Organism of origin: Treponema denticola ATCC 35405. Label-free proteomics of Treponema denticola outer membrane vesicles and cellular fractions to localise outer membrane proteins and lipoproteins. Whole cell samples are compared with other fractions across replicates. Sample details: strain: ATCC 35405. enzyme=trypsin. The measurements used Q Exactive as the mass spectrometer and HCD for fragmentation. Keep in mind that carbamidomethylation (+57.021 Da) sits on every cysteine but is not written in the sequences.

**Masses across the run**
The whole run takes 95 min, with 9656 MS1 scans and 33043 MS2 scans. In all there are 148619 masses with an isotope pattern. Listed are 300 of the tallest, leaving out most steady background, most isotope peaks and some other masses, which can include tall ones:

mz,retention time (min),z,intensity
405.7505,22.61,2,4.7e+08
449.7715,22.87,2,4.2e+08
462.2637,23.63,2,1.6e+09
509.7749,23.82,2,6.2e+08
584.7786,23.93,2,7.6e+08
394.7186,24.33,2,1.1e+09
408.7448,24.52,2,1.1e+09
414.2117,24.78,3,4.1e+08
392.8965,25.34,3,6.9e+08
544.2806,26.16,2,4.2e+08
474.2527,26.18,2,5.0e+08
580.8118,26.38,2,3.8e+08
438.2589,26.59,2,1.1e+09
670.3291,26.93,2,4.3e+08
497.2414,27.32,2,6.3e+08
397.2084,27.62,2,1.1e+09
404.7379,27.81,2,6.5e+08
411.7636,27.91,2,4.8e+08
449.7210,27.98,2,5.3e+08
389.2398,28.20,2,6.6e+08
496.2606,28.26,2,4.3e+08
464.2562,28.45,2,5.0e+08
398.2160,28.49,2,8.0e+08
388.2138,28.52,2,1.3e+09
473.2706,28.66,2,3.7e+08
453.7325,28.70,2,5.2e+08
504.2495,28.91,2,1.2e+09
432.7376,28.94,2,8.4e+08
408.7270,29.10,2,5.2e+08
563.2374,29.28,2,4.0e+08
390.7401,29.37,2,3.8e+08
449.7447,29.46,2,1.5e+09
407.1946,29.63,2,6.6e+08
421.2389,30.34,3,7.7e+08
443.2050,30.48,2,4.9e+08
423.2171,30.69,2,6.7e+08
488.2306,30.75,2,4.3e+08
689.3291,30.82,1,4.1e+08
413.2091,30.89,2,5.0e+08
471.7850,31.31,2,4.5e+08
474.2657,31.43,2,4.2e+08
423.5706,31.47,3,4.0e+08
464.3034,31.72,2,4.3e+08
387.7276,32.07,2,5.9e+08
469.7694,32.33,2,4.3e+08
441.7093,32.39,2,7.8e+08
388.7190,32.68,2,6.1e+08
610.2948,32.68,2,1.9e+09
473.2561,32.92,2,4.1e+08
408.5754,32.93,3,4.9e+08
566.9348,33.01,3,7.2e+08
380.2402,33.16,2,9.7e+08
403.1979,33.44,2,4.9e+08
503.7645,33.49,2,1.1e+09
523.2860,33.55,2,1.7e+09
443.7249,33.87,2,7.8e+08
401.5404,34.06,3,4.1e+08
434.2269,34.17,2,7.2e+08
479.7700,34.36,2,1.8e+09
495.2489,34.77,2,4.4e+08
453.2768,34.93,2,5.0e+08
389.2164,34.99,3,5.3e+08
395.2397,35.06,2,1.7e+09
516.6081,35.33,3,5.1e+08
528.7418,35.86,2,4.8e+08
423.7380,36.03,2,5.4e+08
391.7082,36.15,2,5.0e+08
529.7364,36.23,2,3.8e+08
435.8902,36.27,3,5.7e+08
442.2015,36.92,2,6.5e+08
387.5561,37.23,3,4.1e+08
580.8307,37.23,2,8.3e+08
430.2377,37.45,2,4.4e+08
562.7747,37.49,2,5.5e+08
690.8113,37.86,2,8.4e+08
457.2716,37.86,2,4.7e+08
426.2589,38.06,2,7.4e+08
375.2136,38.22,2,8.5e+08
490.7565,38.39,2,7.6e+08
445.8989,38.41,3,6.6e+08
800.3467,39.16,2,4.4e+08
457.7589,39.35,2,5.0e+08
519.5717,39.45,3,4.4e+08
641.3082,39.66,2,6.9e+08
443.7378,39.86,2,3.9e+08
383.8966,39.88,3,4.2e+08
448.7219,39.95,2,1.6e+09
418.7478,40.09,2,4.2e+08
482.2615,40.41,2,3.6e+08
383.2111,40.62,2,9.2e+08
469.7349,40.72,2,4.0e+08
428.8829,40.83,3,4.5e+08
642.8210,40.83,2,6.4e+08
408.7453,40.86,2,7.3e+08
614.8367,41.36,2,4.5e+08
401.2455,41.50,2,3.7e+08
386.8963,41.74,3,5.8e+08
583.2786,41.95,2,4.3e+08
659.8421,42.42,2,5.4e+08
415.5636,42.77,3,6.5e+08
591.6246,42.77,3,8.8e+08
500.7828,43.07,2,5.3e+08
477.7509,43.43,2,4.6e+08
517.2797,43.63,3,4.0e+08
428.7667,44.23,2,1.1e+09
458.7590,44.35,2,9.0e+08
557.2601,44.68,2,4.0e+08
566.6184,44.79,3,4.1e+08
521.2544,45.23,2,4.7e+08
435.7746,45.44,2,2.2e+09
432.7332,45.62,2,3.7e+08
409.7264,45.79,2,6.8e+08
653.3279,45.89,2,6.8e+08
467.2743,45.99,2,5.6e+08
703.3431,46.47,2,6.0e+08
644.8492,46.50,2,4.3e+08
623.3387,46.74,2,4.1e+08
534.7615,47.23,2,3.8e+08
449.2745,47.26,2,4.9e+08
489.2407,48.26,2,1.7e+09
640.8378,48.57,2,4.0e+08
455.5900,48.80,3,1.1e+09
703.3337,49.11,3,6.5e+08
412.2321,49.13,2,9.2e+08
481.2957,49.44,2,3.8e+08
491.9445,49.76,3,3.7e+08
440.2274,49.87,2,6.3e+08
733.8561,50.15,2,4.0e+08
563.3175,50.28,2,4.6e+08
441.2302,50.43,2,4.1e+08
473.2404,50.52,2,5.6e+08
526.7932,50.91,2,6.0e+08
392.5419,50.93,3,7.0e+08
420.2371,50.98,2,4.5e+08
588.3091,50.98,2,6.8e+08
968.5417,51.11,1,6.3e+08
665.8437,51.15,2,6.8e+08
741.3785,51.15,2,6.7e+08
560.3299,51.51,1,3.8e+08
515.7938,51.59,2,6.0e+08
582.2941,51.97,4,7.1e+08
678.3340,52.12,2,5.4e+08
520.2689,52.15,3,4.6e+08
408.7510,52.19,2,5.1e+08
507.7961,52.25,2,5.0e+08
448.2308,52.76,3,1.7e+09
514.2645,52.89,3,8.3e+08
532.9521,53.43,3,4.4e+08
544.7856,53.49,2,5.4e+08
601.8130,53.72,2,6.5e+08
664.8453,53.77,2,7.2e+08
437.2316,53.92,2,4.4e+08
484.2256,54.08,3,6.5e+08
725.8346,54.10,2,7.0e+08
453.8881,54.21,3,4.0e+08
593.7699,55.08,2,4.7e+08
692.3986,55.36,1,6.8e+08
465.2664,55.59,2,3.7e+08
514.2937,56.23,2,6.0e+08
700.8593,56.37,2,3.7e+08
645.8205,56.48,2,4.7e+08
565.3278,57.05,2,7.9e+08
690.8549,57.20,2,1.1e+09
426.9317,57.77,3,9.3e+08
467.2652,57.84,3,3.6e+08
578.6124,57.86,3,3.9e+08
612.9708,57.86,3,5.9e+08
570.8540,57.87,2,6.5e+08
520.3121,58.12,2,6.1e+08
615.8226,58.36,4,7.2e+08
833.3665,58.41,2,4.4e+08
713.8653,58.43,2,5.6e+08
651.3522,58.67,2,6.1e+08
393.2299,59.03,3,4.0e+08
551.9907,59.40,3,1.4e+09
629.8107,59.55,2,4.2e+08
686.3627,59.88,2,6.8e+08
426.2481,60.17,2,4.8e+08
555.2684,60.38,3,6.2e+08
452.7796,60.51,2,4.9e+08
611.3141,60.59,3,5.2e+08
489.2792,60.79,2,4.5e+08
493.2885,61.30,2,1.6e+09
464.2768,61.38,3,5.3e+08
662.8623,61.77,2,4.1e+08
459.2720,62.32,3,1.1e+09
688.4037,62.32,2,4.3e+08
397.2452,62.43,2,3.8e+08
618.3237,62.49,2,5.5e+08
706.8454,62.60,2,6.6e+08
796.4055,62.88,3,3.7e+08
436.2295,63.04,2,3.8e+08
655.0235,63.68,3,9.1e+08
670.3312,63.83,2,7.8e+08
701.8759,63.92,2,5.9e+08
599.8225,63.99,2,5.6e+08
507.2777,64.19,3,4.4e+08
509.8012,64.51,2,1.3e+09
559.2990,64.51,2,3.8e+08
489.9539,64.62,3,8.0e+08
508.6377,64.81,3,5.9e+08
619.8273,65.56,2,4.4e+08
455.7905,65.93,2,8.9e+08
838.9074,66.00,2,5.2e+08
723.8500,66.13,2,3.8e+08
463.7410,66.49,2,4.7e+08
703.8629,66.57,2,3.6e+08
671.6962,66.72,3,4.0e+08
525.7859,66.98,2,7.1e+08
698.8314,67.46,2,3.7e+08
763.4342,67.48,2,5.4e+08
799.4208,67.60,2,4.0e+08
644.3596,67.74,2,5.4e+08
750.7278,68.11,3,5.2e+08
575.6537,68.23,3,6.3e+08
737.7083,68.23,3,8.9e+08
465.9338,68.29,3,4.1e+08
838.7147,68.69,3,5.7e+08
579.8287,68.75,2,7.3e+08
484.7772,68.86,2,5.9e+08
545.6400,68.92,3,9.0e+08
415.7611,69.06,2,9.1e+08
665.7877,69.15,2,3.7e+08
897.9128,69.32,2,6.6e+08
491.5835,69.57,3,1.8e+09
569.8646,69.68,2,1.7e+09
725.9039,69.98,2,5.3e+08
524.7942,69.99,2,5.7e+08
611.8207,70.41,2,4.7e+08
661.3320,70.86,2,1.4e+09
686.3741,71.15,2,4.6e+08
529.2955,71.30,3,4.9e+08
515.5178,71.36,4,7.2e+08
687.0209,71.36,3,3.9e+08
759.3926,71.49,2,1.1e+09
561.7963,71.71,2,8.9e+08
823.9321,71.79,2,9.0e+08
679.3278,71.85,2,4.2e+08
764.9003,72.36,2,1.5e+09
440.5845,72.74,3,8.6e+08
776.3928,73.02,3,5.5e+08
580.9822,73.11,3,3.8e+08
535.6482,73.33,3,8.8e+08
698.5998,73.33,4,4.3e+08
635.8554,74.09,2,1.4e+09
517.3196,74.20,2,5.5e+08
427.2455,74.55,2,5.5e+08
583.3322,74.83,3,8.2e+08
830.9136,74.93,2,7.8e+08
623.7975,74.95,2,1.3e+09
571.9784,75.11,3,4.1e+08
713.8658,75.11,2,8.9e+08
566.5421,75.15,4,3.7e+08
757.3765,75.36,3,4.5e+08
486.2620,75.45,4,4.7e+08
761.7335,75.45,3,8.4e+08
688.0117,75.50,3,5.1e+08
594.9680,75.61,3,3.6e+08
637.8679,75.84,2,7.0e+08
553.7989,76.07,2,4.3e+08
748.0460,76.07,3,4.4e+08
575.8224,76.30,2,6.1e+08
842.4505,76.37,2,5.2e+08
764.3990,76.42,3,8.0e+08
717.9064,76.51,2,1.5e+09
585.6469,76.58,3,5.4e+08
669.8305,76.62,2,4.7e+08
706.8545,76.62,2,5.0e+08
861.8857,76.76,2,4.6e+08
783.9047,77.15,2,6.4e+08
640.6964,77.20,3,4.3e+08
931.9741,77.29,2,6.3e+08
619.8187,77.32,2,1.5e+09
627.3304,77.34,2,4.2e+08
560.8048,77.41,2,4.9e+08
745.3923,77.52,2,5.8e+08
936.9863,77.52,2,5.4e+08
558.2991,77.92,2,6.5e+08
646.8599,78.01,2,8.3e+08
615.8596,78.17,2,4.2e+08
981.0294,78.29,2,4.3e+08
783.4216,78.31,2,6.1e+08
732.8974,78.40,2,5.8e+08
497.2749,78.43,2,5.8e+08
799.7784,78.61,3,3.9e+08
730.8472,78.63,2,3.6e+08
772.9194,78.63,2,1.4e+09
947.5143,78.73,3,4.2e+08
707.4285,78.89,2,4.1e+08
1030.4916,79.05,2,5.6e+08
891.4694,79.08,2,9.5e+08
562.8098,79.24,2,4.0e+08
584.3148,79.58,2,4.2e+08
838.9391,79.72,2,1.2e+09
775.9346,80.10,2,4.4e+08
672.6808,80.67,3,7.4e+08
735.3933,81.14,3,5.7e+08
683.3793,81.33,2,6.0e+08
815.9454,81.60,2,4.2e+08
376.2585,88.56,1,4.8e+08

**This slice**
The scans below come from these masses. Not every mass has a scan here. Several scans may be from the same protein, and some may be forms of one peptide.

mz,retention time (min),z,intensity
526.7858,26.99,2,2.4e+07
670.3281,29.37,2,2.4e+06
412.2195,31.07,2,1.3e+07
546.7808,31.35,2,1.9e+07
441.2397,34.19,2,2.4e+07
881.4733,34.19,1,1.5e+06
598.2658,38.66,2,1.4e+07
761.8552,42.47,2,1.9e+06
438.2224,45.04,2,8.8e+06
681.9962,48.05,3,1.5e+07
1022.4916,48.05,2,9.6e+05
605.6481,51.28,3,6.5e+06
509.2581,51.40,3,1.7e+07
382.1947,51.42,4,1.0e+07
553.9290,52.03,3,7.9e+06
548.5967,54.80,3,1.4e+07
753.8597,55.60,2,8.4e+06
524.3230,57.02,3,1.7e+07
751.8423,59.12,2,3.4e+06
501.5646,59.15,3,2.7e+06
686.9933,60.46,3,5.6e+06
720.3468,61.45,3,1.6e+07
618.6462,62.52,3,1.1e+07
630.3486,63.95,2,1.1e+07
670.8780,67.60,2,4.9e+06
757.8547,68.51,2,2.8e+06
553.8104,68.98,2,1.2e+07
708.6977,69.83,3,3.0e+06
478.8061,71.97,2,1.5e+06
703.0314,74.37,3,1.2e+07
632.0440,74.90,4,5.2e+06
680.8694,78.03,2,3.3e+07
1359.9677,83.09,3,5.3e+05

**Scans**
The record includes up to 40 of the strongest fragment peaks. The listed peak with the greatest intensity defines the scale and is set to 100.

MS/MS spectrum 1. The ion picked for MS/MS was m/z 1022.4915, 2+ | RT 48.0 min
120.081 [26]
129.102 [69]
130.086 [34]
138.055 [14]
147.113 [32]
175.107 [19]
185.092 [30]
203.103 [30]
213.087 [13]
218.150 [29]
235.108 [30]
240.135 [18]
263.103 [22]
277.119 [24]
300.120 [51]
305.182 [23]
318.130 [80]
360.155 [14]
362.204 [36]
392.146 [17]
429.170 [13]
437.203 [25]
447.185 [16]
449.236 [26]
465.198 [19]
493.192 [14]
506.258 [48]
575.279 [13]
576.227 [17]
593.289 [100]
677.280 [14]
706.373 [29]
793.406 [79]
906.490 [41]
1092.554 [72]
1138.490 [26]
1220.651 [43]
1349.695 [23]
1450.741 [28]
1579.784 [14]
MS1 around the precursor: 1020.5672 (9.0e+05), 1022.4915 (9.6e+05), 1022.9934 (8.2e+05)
Fragment matches: 593.289 [y7], 318.130 [b3], 793.406 [y9], 1092.554 [y12], 129.102 [y1-H2O], 300.120 [b3-H2O], 506.258 [y6], 1220.651 [y13], 906.490 [y10], 362.204 [y4], 130.086 [y1-NH3], 147.113 [y1], 235.108 [internal DF-CO], 185.092 [b2-H2O], 203.103 [b2], 218.150 [y2], 706.373 [y8], 1450.741 [y15], 1138.490 [b10], 449.236 [y5], 120.081 [imm. F], 437.203 [a4], 277.119 [internal FE], 1349.695 [y14], 305.182 [y3], 263.103 [internal DF], 175.107 [a2], 465.198 [b4], 576.227 [b5-H2O], 392.146 [internal DFE], 447.185 [b4-H2O], 493.192 [internal TDFE], 1579.784 [y16], 677.280 [b6-H2O], 575.279 [y7-H2O]
Match: TTDFETEKADISISGSGSAK (prob. 99%)

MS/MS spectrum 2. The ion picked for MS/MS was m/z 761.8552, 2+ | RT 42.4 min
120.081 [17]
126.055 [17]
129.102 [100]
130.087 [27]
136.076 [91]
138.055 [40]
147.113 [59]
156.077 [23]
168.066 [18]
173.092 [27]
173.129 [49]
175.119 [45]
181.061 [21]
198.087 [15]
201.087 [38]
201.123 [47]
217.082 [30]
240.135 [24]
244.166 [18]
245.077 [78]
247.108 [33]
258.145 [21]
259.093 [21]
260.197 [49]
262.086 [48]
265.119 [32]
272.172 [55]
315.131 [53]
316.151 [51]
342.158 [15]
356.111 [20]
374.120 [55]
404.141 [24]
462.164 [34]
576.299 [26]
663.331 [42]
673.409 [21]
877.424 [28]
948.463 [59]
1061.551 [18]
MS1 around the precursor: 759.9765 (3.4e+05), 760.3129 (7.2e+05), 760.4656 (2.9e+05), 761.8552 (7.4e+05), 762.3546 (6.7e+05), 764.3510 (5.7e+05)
Fragment matches: 129.102 [y1-H2O], 147.113 [y1], 948.463 [y10], 315.131 [b3], 260.197 [y2], 663.331 [y7], 201.087 [b2], 462.164 [b4], 877.424 [y9], 173.092 [a2], 130.087 [y1-NH3], 576.299 [y6], 1061.551 [y11]
Match: AENM[Oxidation]IADVSGSGDIK (prob. 99%)

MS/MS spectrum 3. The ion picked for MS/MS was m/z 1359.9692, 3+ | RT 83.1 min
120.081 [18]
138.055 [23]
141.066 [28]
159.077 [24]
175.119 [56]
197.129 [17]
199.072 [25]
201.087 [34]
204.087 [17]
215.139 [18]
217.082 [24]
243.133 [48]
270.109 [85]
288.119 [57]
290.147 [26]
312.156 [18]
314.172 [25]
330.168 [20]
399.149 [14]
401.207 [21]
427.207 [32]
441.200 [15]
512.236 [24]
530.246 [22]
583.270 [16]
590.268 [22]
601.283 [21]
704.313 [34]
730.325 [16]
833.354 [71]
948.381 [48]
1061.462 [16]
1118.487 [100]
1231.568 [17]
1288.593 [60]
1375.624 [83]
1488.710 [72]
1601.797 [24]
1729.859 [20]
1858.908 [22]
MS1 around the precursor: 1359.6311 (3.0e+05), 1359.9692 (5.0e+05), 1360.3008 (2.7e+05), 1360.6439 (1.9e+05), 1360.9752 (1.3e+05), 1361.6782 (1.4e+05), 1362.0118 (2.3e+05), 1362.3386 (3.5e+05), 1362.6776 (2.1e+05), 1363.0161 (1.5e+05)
Fragment matches: 1118.487 [y9], 270.109 [b3-H2O], 1375.624 [y12], 1488.710 [y13], 833.354 [y6], 1288.593 [y11], 288.119 [b3], 175.119 [y1], 243.133 [internal EL], 948.381 [y7], 201.087 [internal EA], 704.313 [y5], 427.207 [y3], 141.066 [b2-H2O], 290.147 [y2], 199.072 [internal SE-H2O], 314.172 [internal LEA], 217.082 [internal SE], 159.077 [b2], 512.236 [b5-H2O], 1601.797 [y14], 1858.908 [y16], 530.246 [b5], 590.268 [y4], 401.207 [b4], 601.283 [b6], 1729.859 [y15], 330.168 [internal SEL], 312.156 [internal SEL-H2O], 120.081 [imm. F], 215.139 [internal EL-CO], 1231.568 [y10], 1061.462 [y8], 583.270 [b6-H2O], 730.325 [b7]
Match: ASELEAEFADLNGWEAENQIEQILSGLGLDENYHDR via the M+2 peak (prob. 85%); else ASELEAEFADLN[Deamidated]GWEAENQIEQILSGLGLDENYHDR via the M+1 peak (prob. 10%)
Deamidation and a 13C precursor both add about 1 Da.

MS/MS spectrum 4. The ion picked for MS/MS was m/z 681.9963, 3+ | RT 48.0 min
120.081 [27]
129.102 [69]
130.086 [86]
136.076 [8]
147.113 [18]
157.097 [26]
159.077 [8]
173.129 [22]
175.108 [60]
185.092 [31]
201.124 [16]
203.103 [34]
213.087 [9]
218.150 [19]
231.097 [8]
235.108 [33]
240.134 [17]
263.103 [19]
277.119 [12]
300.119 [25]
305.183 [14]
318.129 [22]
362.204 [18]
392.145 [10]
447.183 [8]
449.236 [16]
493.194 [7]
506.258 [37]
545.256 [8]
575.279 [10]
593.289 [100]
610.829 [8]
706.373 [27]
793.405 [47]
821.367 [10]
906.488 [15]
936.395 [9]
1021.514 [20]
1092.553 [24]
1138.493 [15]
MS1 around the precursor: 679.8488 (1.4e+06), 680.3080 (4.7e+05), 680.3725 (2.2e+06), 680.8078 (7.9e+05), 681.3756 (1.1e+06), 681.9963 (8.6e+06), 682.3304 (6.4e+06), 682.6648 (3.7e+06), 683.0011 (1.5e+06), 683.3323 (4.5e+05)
Same neutral mass as scan 1, at another charge and at about the same time. The peaks in common include scan 1's y4, y5, y6, y7, y8, y9, y10 and y12.
Fragment matches: 593.289 [y7], 130.086 [y1-NH3], 129.102 [y1-H2O], 175.108 [a2], 793.405 [y9], 506.258 [y6], 203.103 [b2], 235.108 [internal DF-CO], 185.092 [b2-H2O], 120.081 [imm. F], 706.373 [y8], 300.119 [b3-H2O], 1092.553 [y12], 318.129 [b3], 1021.514 [y11], 218.150 [y2], 263.103 [internal DF], 147.113 [y1], 362.204 [y4], 449.236 [y5], 201.124 [y2-NH3], 906.488 [y10], 1138.493 [b10], 305.183 [y3], 277.119 [internal FE], 392.145 [internal DFE], 575.279 [y7-H2O], 213.087 [internal ET-H2O], 447.183 [b4-H2O], 159.077 [internal SA], 610.829 [y13(2+)], 231.097 [internal ET], 493.194 [internal TDFE]
Match: TTDFETEKADISISGSGSAK (prob. 99%)

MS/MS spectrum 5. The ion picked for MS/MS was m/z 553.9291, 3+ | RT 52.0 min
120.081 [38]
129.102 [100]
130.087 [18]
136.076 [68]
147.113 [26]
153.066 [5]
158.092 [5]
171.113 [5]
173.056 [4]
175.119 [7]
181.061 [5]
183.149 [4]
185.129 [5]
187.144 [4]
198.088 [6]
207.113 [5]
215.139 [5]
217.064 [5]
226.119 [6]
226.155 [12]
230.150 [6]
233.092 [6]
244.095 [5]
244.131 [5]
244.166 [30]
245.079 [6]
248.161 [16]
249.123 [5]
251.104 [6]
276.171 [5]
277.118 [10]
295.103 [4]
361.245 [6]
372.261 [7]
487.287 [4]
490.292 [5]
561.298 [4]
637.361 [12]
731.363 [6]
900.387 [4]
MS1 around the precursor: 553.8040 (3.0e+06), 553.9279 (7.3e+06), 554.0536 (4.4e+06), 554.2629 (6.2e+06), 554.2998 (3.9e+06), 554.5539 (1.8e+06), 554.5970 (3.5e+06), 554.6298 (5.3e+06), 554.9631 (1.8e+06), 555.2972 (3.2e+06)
Fragment matches: 129.102 [y1-H2O], 120.081 [imm. F], 147.113 [y1], 130.087 [y1-NH3], 248.161 [y2], 637.361 [y5], 361.245 [y3], 230.150 [y2-H2O], 198.088 [b2-CH4SO], 490.292 [y4]
Match: M[Oxidation]NNQDEFKFEITK (prob. 90%)

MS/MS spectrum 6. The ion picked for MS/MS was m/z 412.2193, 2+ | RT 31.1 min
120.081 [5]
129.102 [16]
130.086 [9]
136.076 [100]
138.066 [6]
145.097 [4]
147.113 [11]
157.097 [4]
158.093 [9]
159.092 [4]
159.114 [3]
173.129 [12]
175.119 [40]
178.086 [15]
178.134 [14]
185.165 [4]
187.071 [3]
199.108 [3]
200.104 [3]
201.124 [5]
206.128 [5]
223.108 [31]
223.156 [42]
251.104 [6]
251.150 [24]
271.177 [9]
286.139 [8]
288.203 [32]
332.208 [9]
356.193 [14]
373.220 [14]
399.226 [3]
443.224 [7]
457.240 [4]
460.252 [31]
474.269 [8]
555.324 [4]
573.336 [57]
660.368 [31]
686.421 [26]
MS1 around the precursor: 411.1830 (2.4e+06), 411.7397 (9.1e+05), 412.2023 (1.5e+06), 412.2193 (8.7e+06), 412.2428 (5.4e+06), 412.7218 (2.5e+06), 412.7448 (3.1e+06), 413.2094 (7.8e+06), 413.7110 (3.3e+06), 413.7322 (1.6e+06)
Fragment matches: 136.076 [imm. Y], 573.336 [y5], 175.119 [y1], 223.108 [a2], 460.252 [y4], 660.368 [y6], 356.193 [y3-NH3], 373.220 [y3], 173.129 [internal SI-CO], 158.093 [y1-NH3], 286.139 [internal SPT], 443.224 [y4-NH3], 251.104 [b2], 201.124 [internal SI], 555.324 [y5-H2O], 199.108 [internal PT], 399.226 [internal ISPT]
Match: YSISPTR (prob. 99%)

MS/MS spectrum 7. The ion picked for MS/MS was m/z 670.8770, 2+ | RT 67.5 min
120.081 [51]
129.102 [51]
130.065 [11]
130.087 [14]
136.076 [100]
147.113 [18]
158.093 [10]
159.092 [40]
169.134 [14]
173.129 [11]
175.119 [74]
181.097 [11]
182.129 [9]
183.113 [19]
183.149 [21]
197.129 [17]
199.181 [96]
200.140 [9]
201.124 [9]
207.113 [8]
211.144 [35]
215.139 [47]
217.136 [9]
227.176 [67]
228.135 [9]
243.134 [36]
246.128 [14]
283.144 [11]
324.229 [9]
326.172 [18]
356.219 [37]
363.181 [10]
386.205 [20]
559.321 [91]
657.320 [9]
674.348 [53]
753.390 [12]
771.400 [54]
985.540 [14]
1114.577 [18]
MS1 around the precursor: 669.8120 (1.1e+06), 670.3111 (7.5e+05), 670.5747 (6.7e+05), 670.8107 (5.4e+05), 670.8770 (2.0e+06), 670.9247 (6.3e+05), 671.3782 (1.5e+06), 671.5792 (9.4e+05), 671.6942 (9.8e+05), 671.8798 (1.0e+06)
Fragment matches: 199.181 [a2], 559.321 [y5], 175.119 [y1], 227.176 [b2], 771.400 [y7], 674.348 [y6], 215.139 [internal IT], 356.219 [b3], 243.134 [internal IE], 386.205 [y7(2+)], 1114.577 [y10], 197.129 [internal IT-H2O], 985.540 [y9], 753.390 [y7-H2O], 158.093 [y1-NH3], 657.320 [y6-NH3]
Match: IIEITPN[Deamidated]GVIDR (prob. 99%)

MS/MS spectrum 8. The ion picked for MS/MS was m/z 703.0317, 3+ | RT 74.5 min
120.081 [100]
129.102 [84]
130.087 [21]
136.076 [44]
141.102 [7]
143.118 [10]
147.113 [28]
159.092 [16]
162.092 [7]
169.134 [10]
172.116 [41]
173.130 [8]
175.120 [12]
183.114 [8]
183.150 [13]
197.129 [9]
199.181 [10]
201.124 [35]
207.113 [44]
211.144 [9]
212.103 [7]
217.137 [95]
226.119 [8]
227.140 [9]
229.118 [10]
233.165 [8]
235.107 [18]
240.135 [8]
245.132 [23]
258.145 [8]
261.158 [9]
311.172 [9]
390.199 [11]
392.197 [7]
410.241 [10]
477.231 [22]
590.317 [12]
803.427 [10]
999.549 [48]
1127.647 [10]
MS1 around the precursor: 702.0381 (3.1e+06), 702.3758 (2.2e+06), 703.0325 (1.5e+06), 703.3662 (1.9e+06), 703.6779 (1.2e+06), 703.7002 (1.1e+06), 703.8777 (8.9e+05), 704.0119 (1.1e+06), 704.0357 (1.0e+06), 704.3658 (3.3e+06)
Fragment matches: 120.081 [imm. F], 217.137 [a2], 129.102 [y1-H2O], 999.549 [y10], 207.113 [internal FS-CO], 201.124 [internal SL], 147.113 [y1], 245.132 [b2], 477.231 [y5], 130.087 [y1-NH3], 235.107 [internal FS], 590.317 [y6], 390.199 [y4], 1127.647 [y11], 410.241 [internal PVNV], 169.134 [internal PV-CO], 803.427 [y8], 311.172 [internal PVN], 197.129 [internal PV], 258.145 [y2-H2O], 173.130 [internal SL-CO], 183.114 [internal SL-H2O], 392.197 [b3]
Match: MLFSGDESLKPVNVLSGGEK (prob. 90%)

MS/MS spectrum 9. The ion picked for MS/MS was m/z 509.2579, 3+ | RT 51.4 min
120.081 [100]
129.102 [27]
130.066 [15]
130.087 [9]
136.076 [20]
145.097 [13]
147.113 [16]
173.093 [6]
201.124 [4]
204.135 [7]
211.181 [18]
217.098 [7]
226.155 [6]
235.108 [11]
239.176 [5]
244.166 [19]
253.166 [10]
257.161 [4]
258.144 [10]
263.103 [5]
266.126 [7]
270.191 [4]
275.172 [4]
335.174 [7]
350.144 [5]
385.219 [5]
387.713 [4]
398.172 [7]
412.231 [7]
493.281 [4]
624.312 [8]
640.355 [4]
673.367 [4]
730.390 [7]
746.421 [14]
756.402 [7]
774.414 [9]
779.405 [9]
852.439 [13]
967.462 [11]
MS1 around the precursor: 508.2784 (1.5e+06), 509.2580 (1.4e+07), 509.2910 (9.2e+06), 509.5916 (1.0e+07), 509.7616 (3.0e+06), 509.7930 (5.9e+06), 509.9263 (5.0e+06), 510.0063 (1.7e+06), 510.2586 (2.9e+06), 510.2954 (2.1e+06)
Fragment matches: 120.081 [imm. F], 129.102 [y1-H2O], 147.113 [y1], 235.108 [a2], 258.144 [y2-NH3], 130.087 [y1-NH3], 624.312 [y5], 412.231 [y3], 385.219 [internal DIR], 350.144 [internal PDH], 263.103 [b2], 257.161 [y2-H2O], 275.172 [y2]
Match: FDIRPWSPDHQK (prob. 90%)

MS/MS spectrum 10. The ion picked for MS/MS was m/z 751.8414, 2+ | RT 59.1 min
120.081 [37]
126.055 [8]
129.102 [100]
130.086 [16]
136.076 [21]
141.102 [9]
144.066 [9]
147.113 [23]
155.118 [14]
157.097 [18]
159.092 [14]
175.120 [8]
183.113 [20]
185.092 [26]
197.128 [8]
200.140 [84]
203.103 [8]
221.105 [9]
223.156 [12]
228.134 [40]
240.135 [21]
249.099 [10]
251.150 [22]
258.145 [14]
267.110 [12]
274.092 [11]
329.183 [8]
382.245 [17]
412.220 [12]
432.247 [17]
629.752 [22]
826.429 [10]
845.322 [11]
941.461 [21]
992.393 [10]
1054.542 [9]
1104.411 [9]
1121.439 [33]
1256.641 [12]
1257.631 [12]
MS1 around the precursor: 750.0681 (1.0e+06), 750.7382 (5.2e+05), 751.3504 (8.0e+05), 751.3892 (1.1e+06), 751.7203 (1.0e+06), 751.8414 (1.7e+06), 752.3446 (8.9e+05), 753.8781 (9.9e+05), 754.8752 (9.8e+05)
Fragment matches: 120.081 [imm. F], 1121.439 [b9], 629.752 [b10(2+)], 240.135 [b2-H2O], 382.245 [y3], 258.145 [b2], 845.322 [b7], 992.393 [b8], 1104.411 [b9-NH3]
Match: KENDEDNFEHLI (prob. 90%)

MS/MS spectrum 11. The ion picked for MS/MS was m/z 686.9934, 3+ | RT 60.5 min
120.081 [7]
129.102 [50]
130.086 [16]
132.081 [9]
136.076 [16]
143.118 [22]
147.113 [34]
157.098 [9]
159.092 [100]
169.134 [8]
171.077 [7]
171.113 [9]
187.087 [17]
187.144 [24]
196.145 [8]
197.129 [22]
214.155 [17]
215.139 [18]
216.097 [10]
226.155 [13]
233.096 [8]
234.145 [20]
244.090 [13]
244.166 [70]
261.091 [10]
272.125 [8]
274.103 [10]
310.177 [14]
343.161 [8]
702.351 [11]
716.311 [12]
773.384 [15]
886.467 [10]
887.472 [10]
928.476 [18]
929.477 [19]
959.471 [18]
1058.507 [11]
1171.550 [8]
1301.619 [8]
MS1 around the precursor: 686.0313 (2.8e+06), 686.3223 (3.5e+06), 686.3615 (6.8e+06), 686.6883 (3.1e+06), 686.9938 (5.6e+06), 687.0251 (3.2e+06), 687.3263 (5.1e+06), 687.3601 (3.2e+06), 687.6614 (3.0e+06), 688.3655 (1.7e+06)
Fragment matches: 159.092 [imm. W], 244.166 [y2], 129.102 [y1-H2O], 147.113 [y1], 959.471 [y8], 130.086 [y1-NH3], 226.155 [y2-H2O], 343.161 [internal NEV], 1301.619 [y11]
Match: GGWNTELNEVSWNGRDPK (prob. 60%)

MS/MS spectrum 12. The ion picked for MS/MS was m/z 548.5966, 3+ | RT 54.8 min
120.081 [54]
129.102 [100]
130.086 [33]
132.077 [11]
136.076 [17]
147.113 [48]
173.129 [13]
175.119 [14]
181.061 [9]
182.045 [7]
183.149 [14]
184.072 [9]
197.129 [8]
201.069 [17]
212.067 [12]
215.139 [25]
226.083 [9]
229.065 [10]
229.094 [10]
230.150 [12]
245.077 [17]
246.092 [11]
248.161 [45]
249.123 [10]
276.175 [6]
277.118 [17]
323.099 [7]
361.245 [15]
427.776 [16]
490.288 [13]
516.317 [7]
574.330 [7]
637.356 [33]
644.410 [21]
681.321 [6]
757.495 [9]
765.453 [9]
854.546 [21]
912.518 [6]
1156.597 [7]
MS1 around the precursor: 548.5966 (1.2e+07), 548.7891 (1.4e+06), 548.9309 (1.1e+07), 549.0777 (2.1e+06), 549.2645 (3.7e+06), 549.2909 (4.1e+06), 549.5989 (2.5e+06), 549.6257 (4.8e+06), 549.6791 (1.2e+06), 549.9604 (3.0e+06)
Relative to scan 5, this peptide measures about 16.00 Da lighter. The peaks in common include scan 5's y1, y2, y3, y4 and y5.
Fragment matches: 129.102 [y1-H2O], 120.081 [imm. F], 147.113 [y1], 248.161 [y2], 130.086 [y1-NH3], 637.356 [y5], 215.139 [internal IT], 277.118 [internal EF], 245.077 [internal DE], 361.245 [y3], 490.288 [y4], 230.150 [y2-H2O], 246.092 [b2], 229.094 [internal NN], 229.065 [b2-NH3], 249.123 [internal EF-CO], 765.453 [y6], 197.129 [internal IT-H2O], 1156.597 [y9], 912.518 [y7]
Match: MNNQDEFKFEITK (prob. 99%)

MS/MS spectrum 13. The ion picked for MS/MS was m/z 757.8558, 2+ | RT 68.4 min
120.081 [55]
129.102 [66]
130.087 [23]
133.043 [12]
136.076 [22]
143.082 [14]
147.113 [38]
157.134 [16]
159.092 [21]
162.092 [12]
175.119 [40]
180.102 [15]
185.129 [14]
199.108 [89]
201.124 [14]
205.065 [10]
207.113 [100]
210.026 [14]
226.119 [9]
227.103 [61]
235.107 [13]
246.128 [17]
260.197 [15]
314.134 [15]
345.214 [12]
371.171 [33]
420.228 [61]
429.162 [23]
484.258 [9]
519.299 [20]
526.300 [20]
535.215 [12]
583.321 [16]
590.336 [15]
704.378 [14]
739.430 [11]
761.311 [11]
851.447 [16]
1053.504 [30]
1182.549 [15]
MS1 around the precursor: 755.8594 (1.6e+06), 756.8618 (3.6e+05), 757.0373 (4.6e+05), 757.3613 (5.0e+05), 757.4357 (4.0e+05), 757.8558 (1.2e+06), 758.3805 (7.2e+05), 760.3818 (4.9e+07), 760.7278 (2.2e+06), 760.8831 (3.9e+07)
Fragment matches: 207.113 [a2], 199.108 [internal PE-CO], 129.102 [y1-H2O], 420.228 [y3], 227.103 [internal PE], 120.081 [imm. F], 147.113 [y1], 1053.504 [y9], 429.162 [internal PESD], 130.087 [y1-NH3], 519.299 [y4], 851.447 [y7], 1182.549 [y10], 260.197 [y2], 314.134 [internal PES], 590.336 [y5], 704.378 [y6], 235.107 [b2], 133.043 [imm. C(cam)]
Match: SFPESDFNAVCIK via the M+1 peak (prob. 99%)

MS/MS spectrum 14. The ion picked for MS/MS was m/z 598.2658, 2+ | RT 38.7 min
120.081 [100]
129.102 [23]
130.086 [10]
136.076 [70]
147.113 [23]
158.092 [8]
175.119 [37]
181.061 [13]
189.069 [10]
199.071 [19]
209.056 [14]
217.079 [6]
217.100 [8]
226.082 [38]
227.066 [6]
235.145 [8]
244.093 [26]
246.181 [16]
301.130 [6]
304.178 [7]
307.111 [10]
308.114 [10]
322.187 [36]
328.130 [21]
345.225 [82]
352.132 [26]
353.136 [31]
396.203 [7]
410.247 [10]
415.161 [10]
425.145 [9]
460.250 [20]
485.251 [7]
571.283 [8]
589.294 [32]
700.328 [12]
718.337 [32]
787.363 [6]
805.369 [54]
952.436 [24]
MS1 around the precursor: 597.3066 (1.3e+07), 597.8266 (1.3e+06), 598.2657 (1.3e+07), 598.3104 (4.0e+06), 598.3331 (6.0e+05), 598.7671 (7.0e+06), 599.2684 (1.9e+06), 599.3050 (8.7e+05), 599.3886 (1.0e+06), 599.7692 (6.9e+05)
Fragment matches: 120.081 [imm. F], 345.225 [y3], 805.369 [y7], 226.082 [b2-H2O], 175.119 [y1], 718.337 [y6], 589.294 [y5], 244.093 [b2], 952.436 [y8], 460.250 [y4], 700.328 [y6-H2O], 571.283 [y5-H2O], 158.092 [y1-NH3], 787.363 [y7-H2O], 227.066 [b2-NH3]
Match: ENFSEEDGIR (prob. 99%)

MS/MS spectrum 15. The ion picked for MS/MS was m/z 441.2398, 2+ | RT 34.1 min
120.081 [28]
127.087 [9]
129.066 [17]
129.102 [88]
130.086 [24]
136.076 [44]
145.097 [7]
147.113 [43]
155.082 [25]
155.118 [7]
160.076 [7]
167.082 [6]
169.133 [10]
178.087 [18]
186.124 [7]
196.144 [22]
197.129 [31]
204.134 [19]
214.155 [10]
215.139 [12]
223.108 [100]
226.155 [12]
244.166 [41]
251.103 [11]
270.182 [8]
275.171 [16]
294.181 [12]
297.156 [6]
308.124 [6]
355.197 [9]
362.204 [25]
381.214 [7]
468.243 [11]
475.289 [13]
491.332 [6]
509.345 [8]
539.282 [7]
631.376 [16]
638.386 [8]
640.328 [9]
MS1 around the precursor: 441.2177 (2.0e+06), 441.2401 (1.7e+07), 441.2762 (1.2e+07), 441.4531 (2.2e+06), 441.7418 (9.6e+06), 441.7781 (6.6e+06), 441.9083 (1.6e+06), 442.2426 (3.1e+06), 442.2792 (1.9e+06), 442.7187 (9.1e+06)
Fragment matches: 223.108 [a2], 129.102 [y1-H2O], 136.076 [imm. Y], 147.113 [y1], 362.204 [y4], 130.086 [y1-NH3], 204.134 [y2], 129.066 [internal AG], 275.171 [y3], 631.376 [y7], 475.289 [y5], 251.103 [b2], 270.182 [internal GVI], 186.124 [y2-H2O], 308.124 [b3]
Match: SYGVISAGK (prob. 99%)

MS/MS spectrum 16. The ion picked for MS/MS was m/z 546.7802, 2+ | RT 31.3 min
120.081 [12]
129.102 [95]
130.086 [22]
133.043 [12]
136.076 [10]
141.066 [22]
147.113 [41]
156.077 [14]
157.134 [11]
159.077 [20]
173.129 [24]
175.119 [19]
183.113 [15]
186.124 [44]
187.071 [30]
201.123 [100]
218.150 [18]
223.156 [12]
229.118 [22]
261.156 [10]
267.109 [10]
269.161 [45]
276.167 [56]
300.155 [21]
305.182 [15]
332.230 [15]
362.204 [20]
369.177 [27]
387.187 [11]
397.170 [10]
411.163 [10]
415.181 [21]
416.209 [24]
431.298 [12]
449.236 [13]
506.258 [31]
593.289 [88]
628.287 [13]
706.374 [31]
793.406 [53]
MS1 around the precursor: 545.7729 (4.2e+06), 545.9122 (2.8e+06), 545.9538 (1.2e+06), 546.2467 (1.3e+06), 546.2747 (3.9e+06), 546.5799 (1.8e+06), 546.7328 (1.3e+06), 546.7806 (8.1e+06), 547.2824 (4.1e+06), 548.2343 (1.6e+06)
Against scan 4, this peptide measures about 951.42 Da lighter. The peaks in common include scan 4's y2, y3, y4, y5, y6, y7, y8 and y9. Shifted by that mass: that scan's b10 to 187.071 (b2 here).
Fragment matches: 201.123 [y2-NH3], 129.102 [y1-H2O], 593.289 [y7], 793.406 [y9], 147.113 [y1], 506.258 [y6], 706.374 [y8], 187.071 [b2], 369.177 [b4-H2O], 229.118 [internal DI], 130.086 [y1-NH3], 300.155 [b3], 159.077 [a2], 362.204 [y4], 218.150 [y2], 305.182 [y3], 449.236 [y5], 387.187 [b4]
Match: ADISISGSGSAK (prob. 99%)

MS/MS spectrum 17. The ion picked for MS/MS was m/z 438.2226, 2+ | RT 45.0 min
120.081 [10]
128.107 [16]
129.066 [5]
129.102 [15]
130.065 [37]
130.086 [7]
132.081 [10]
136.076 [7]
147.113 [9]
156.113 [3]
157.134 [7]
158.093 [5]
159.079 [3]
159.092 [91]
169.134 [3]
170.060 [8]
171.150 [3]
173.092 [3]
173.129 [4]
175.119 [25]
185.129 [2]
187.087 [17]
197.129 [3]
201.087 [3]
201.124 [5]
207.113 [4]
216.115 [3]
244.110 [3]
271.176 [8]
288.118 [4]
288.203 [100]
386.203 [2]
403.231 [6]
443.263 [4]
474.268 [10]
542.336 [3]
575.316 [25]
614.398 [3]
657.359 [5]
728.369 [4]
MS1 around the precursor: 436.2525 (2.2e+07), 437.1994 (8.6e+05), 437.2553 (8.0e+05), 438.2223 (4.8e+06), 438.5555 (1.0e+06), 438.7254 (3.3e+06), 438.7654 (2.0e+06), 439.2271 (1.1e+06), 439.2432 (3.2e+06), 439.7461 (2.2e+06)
Fragment matches: 288.203 [y2], 159.092 [imm. W], 575.316 [y5], 175.119 [y1], 474.268 [y4], 271.176 [y2-NH3], 403.231 [y3], 158.093 [y1-NH3], 288.118 [internal TAD], 244.110 [internal GW], 173.092 [internal TA], 216.115 [internal GW-CO], 386.203 [y3-NH3]
Match: GGWTADIR (prob. 95%)

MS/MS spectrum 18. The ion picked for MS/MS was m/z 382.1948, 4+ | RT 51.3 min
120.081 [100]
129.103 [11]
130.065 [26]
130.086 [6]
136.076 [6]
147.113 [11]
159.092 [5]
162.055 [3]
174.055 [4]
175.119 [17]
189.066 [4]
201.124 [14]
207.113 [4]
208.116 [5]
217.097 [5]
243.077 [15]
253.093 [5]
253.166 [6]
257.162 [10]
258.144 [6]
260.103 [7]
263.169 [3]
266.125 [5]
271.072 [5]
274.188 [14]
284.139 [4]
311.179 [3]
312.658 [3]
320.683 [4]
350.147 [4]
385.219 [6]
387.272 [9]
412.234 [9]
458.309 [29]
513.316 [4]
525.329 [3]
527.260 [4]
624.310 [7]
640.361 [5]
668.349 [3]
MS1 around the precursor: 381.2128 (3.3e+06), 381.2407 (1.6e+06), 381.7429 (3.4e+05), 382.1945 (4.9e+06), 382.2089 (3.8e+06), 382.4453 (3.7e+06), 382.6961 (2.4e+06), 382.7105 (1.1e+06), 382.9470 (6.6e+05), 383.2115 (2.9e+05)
Same neutral mass as scan 9, in a different charge state and at about the same time. Recurring here: that scan's y1, y3 and y5.
Fragment matches: 120.081 [imm. F], 147.113 [y1], 129.103 [y1-H2O], 257.162 [y2-H2O], 412.234 [y3], 624.310 [y5], 385.219 [internal DIR], 130.086 [y1-NH3], 258.144 [y2-NH3], 159.092 [imm. W], 350.147 [internal PDH], 527.260 [y4], 312.658 [y5(2+)]
Match: FDIRPWSPDHQK (prob. 90%)

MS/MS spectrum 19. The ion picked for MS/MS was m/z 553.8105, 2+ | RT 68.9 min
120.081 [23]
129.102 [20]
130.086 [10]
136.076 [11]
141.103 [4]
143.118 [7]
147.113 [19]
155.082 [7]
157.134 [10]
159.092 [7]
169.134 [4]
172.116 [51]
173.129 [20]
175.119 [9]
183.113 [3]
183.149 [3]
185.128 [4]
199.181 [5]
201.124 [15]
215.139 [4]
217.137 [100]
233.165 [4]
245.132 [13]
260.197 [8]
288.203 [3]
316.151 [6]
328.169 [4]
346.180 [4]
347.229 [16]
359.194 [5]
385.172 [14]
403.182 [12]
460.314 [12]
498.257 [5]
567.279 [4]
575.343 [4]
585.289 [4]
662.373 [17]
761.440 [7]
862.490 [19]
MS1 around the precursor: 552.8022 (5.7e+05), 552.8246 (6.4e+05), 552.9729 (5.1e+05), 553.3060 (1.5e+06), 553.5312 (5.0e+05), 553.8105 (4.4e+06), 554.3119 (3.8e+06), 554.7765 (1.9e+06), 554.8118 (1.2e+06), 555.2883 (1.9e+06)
Fragment matches: 217.137 [a2], 173.129 [internal TV-CO], 129.102 [y1-H2O], 147.113 [y1], 862.490 [y8], 662.373 [y6], 347.229 [y3], 201.124 [internal TV], 245.132 [b2], 403.182 [internal TVSD], 460.314 [y4], 130.086 [y1-NH3], 260.197 [y2], 761.440 [y7], 316.151 [internal SDL], 328.169 [b3-H2O], 215.139 [internal IT], 346.180 [b3], 575.343 [y5], 183.113 [internal TV-H2O]
Match: MITVSDLSLK (prob. 99%)

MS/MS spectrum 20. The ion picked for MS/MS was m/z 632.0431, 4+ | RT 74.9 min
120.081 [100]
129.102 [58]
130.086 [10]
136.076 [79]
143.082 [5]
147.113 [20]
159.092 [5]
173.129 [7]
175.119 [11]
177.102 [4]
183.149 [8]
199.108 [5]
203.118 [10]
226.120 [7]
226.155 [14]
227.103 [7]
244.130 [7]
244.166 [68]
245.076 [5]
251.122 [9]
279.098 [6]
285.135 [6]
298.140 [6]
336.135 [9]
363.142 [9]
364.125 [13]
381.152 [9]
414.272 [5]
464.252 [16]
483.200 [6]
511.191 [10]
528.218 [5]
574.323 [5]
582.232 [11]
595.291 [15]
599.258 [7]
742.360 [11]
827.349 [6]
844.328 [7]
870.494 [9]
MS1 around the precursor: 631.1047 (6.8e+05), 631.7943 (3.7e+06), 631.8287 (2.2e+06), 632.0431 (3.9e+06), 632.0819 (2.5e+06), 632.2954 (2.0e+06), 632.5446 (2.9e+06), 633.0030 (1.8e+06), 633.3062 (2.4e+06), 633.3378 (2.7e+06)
Fragment matches: 120.081 [imm. F], 136.076 [imm. Y], 244.166 [y2], 129.102 [y1-H2O], 147.113 [y1], 464.252 [y4], 595.291 [y5], 226.155 [y2-H2O], 364.125 [b3-NH3], 582.232 [b5-NH3], 742.360 [y6], 511.191 [b4-NH3], 130.086 [y1-NH3], 336.135 [internal FMG], 381.152 [b3], 363.142 [b3-H2O], 244.130 [internal KD], 599.258 [b5], 844.328 [b7-NH3], 285.135 [internal HF], 245.076 [internal DE], 528.218 [b4]
Match: QDHFAFDEYSVKDTVFMGYPK via the M+1 peak (prob. 90%)

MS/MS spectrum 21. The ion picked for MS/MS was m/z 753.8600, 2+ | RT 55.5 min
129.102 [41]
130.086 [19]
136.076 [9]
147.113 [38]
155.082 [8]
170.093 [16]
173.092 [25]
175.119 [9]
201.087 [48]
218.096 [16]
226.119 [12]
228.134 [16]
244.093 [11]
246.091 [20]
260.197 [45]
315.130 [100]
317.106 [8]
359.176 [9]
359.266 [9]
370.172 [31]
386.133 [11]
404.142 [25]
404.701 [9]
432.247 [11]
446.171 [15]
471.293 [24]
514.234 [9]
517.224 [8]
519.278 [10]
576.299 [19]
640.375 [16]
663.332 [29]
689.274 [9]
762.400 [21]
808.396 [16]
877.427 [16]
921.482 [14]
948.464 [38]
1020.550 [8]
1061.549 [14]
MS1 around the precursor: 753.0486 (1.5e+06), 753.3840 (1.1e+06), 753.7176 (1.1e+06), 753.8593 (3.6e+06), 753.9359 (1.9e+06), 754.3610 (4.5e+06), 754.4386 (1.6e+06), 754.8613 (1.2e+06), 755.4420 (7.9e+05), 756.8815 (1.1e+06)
Relative to scan 2, this peptide measures about 15.99 Da lighter. The peaks in common include that scan's b3, y1, y2, y6, y7, y9, y10 and y11. Moved by the same mass: scan 2's b4 to 446.171.
Fragment matches: 315.130 [b3], 201.087 [b2], 260.197 [y2], 129.102 [y1-H2O], 948.464 [y10], 147.113 [y1], 663.332 [y7], 173.092 [a2], 762.400 [y8], 246.091 [internal NM], 130.086 [y1-NH3], 576.299 [y6], 218.096 [internal NM-CO], 877.427 [y9], 446.171 [b4], 1061.549 [y11], 432.247 [y4], 244.093 [internal EN], 519.278 [y5], 359.176 [internal NMI]
Match: AENMIADVSGSGDIK (prob. 99%)

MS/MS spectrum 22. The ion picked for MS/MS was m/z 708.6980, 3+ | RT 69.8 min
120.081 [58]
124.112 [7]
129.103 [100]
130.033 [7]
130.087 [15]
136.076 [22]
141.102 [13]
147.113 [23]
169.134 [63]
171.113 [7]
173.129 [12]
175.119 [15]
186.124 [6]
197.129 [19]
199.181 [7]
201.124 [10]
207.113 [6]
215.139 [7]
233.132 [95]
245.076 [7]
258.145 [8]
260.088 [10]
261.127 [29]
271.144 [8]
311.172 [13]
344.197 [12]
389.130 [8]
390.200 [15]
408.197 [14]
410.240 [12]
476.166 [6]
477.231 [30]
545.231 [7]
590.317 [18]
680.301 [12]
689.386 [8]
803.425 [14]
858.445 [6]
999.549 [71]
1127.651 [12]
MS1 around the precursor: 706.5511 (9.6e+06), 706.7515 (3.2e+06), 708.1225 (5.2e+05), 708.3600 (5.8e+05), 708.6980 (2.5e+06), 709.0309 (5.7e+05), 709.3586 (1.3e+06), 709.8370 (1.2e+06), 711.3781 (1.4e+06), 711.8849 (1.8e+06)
Fragment matches: 129.103 [y1-H2O], 233.132 [a2], 999.549 [y10], 120.081 [imm. F], 477.231 [y5], 261.127 [b2], 147.113 [y1], 197.129 [b2-CH4SO], 590.317 [y6], 390.200 [y4], 130.087 [y1-NH3], 408.197 [b3], 803.425 [y8], 311.172 [internal PVN], 410.240 [internal PVNV], 344.197 [b3-CH4SO], 1127.651 [y11], 173.129 [internal SL-CO], 201.124 [internal SL], 260.088 [internal SGD], 258.145 [y2-H2O], 689.386 [y7], 389.130 [internal SGDE], 245.076 [internal DE], 858.445 [y17(2+)]
Match: M[Oxidation]LFSGDESLKPVNVLSGGEK via the M+1 peak (prob. 99%)

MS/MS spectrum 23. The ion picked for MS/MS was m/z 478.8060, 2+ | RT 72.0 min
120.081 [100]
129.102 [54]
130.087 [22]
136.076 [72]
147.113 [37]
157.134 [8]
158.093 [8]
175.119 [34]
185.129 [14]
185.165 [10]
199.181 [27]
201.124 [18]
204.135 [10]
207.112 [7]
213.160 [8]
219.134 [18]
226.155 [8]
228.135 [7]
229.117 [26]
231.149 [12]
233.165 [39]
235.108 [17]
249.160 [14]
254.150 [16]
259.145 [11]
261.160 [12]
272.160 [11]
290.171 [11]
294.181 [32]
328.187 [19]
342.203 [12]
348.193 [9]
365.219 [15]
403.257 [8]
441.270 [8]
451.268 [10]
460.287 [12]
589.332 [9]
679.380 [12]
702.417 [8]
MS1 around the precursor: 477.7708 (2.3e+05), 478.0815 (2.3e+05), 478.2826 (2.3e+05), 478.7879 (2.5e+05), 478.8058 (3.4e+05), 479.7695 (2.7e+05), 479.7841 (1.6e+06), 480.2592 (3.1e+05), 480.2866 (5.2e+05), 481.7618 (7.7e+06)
Fragment matches: none
Match: not identified

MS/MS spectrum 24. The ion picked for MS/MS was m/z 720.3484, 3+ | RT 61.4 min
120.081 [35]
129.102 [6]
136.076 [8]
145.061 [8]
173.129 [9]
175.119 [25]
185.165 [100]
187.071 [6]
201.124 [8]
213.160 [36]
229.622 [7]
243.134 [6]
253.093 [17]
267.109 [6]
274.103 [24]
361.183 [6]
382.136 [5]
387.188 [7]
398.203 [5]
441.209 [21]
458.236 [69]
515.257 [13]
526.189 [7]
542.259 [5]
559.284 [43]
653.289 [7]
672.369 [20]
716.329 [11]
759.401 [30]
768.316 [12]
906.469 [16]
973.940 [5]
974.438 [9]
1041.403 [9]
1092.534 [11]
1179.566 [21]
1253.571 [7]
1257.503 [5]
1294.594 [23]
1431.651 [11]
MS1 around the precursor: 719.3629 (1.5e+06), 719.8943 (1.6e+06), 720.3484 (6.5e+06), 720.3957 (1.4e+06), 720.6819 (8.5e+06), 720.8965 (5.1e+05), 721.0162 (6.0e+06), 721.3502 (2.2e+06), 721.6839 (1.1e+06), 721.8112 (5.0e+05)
Fragment matches: 185.165 [a2], 458.236 [y4], 559.284 [y5], 213.160 [b2], 120.081 [imm. F], 759.401 [y7], 175.119 [y1], 274.103 [internal SGE], 1294.594 [y12], 441.209 [y4-NH3], 1179.566 [y11], 672.369 [y6], 253.093 [internal HD], 906.469 [y8], 1431.651 [y13], 1092.534 [y10], 716.329 [y13(2+)], 974.438 [y18(2+) 13C], 173.129 [internal LS-CO], 145.061 [internal SG], 201.124 [internal LS], 387.188 [internal LSGE], 229.622 [y4(2+)], 1253.571 [b12], 361.183 [y3], 187.071 [internal GE], 267.109 [internal EH], 243.134 [internal EL], 382.136 [internal EHD], 973.940 [y18(2+)], 542.259 [y5-NH3]
Match: VLSGELEHDSGEFSITPGER (prob. 99%)

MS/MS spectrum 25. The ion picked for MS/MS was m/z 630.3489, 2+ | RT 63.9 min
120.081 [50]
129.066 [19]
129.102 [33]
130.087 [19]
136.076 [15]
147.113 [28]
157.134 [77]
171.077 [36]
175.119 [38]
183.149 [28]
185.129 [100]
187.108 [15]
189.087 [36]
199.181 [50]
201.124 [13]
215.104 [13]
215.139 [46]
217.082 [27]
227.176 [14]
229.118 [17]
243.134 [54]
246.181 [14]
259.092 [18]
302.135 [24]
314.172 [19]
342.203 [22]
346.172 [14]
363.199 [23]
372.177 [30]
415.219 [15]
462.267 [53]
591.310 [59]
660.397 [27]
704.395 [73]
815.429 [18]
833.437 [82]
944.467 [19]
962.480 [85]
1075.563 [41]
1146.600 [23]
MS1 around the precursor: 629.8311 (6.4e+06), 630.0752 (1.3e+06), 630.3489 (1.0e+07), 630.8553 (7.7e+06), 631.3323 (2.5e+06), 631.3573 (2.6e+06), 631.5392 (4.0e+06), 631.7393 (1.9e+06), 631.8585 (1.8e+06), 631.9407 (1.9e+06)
Fragment matches: 185.129 [b2], 962.480 [y8], 833.437 [y7], 157.134 [a2], 704.395 [y6], 591.310 [y5], 243.134 [internal LE], 462.267 [y4], 215.139 [internal LE-CO], 1075.563 [y9], 175.119 [y1], 171.077 [internal TS-H2O], 189.087 [internal TS], 372.177 [internal LEE], 363.199 [y3], 1146.600 [y10], 342.203 [internal IEV], 314.172 [internal ALE], 944.467 [y8-H2O], 259.092 [internal EE], 815.429 [y7-H2O], 229.118 [internal EV], 346.172 [y3-NH3], 201.124 [internal VT]
Match: LALEEIEVTSR (prob. 99%)

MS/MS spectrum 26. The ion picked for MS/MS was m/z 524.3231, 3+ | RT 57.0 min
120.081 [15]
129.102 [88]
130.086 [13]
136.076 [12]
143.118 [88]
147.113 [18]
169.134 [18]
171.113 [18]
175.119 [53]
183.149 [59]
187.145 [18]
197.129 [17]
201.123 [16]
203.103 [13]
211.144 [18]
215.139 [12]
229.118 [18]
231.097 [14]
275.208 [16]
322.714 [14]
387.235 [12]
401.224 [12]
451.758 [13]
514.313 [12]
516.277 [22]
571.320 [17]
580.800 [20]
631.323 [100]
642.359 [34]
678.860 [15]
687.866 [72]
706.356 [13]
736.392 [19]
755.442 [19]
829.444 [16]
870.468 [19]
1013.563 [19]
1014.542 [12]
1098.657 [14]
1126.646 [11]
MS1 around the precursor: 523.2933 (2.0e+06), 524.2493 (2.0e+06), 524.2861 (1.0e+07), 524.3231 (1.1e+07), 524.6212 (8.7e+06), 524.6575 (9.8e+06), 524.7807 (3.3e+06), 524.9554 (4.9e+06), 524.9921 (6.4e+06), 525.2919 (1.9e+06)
Fragment matches: 129.102 [y1-H2O], 143.118 [a2], 147.113 [y1], 171.113 [b2], 275.208 [y2], 130.086 [y1-NH3]
Match: GITLTRDELIALKK (prob. 60%)

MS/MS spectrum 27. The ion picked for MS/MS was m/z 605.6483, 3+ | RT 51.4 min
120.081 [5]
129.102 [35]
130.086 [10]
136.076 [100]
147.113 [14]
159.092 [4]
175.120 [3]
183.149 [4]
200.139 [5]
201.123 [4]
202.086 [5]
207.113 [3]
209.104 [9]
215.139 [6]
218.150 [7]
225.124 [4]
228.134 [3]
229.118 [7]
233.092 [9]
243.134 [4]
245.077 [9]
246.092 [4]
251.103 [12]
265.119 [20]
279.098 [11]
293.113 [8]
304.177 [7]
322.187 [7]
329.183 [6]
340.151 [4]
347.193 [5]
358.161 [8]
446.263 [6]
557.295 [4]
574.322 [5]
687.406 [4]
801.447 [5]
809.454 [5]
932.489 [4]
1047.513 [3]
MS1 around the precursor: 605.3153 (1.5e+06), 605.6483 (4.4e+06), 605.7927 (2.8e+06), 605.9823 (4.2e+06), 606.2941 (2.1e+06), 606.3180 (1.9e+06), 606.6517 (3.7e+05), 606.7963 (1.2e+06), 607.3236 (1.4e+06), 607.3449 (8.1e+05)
Fragment matches: 129.102 [y1-H2O], 147.113 [y1], 130.086 [y1-NH3], 209.104 [b2], 322.187 [b3], 304.177 [b3-H2O], 120.081 [imm. F]
Match: HAIPIDNETSDKLFSK (prob. 60%)
Further peaks fit a co-eluting peptide: YDMNIQVEAK (2+, m/z 605.79): 218.150 [y2], 279.098 [b2], 347.193 [y3], 446.263 [y4], 574.322 [y5], 687.406 [y6], 801.447 [y7], 932.489 [y8], 1047.513 [y9]

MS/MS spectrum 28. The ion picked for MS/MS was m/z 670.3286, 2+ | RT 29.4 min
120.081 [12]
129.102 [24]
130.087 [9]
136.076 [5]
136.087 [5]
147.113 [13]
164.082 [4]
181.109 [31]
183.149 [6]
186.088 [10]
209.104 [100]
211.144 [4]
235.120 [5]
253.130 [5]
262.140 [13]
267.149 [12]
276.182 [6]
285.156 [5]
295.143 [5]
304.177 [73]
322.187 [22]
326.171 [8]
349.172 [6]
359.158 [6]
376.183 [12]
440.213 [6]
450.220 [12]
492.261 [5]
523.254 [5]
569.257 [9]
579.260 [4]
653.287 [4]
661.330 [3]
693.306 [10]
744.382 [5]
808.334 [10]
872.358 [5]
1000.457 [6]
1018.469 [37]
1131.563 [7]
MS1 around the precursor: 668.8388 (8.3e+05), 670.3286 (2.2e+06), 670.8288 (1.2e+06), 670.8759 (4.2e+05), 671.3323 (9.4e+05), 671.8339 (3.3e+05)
Fragment matches: 209.104 [b2], 304.177 [b3-H2O], 1018.469 [y9], 181.109 [a2], 129.102 [y1-H2O], 322.187 [b3], 262.140 [y2], 147.113 [y1], 450.220 [y4], 808.334 [y7], 693.306 [y6], 569.257 [internal PIDNE], 130.087 [y1-NH3], 326.171 [internal PID], 1131.563 [y10], 183.149 [internal IP-CO], 440.213 [internal PIDN], 1000.457 [y9-H2O], 349.172 [y3], 579.260 [y5], 211.144 [internal IP], 661.330 [p-H2O(2+)]
Match: HAIPIDNETSDK (prob. 99%)

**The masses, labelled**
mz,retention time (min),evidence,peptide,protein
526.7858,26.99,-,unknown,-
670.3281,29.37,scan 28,HAIPIDNETSDK,"Membrane protein, putative (Q73QV7)"
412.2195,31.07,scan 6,YSISPTR,Putative auto-transporter adhesin head GIN domain-containing protein (Q73P97)
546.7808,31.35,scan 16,ADISISGSGSAK,Putative auto-transporter adhesin head GIN domain-containing protein (Q73P97)
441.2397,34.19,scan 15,SYGVISAGK,Transcriptional coactivator p15 (PC4) C-terminal domain-containing protein (Q73K20)
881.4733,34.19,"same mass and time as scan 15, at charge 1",SYGVISAGK,Transcriptional coactivator p15 (PC4) C-terminal domain-containing protein (Q73K20)
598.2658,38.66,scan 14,ENFSEEDGIR,Probable ATP-binding protein YbiT (Q73MB7)
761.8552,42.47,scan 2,AENM[Oxidation]IADVSGSGDIK,Putative auto-transporter adhesin head GIN domain-containing protein (Q73P97)
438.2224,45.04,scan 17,GGWTADIR,Putative auto-transporter adhesin head GIN domain-containing protein (Q73P97)
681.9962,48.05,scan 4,TTDFETEKADISISGSGSAK,Putative auto-transporter adhesin head GIN domain-containing protein (Q73P97)
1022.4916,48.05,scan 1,TTDFETEKADISISGSGSAK,Putative auto-transporter adhesin head GIN domain-containing protein (Q73P97)
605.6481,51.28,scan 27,HAIPIDNETSDKLFSK (uncertain),"Membrane protein, putative (Q73QV7), if the peptide is right"
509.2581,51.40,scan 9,FDIRPWSPDHQK,Transcriptional coactivator p15 (PC4) C-terminal domain-containing protein (Q73K20)
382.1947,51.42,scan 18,FDIRPWSPDHQK,Transcriptional coactivator p15 (PC4) C-terminal domain-containing protein (Q73K20)
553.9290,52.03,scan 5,M[Oxidation]NNQDEFKFEITK,Transcriptional coactivator p15 (PC4) C-terminal domain-containing protein (Q73K20)
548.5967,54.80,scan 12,MNNQDEFKFEITK,Transcriptional coactivator p15 (PC4) C-terminal domain-containing protein (Q73K20)
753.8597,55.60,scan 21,AENMIADVSGSGDIK,Putative auto-transporter adhesin head GIN domain-containing protein (Q73P97)
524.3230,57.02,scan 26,GITLTRDELIALKK (uncertain),"Transcriptional coactivator p15 (PC4) C-terminal domain-containing protein (Q73K20), if the peptide is right"
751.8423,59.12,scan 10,KENDEDNFEHLI,"Membrane protein, putative (Q73QV7)"
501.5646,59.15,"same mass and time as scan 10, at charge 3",KENDEDNFEHLI,"Membrane protein, putative (Q73QV7)"
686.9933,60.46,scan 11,GGWNTELNEVSWNGRDPK (uncertain),"Transcriptional coactivator p15 (PC4) C-terminal domain-containing protein (Q73K20), if the peptide is right"
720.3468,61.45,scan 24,VLSGELEHDSGEFSITPGER,Probable ATP-binding protein YbiT (Q73MB7)
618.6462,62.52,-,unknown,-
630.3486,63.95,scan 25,LALEEIEVTSR,Probable ATP-binding protein YbiT (Q73MB7)
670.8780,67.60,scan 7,IIEITPN[Deamidated]GVIDR,Probable ATP-binding protein YbiT (Q73MB7)
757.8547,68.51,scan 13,SFPESDFNAVCIK via the M+1 peak,Putative auto-transporter adhesin head GIN domain-containing protein (Q73P97)
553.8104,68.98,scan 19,MITVSDLSLK,Probable ATP-binding protein YbiT (Q73MB7)
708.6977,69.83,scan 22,M[Oxidation]LFSGDESLKPVNVLSGGEK via the M+1 peak,Probable ATP-binding protein YbiT (Q73MB7)
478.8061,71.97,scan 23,unknown,-
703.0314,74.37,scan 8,MLFSGDESLKPVNVLSGGEK,Probable ATP-binding protein YbiT (Q73MB7)
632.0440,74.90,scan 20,QDHFAFDEYSVKDTVFMGYPK via the M+1 peak,Probable ATP-binding protein YbiT (Q73MB7)
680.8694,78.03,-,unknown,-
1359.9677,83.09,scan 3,ASELEAEFADLNGWEAENQIEQILSGLGLDENYHDR via the M+2 peak,Probable ATP-binding protein YbiT (Q73MB7)

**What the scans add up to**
- Scans 1, 2, 4, 6, 13, 16, 17 and 21: 6 peptides of Putative auto-transporter adhesin head GIN domain-containing protein (TDE_0902, Q73P97). These scans cover residues 45-65, 103-109 and 178-212 of its 250 residues.
- Scans 3, 7, 8, 14, 19, 20, 22, 24 and 25: 8 peptides of Probable ATP-binding protein YbiT (TDE_1592, Q73MB7). These scans cover residues 1-10, 46-65, 71-91, 106-151, 292-302, 430-449 and 510-521 of its 550 residues.
- Scans 5, 9, 12, 15 and 18: 3 peptides of Transcriptional coactivator p15 (PC4) C-terminal domain-containing protein (TDE_2571, Q73K20). These scans cover residues 1-22 and 41-52 of its 76 residues. Scans 11 and 26 may belong here too.
- Scans 10 and 28: 2 peptides of Membrane protein, putative (TDE_0336, Q73QV7). These scans cover residues 199-210 and 361-372 of its 372 residues. Scan 27 may belong here too.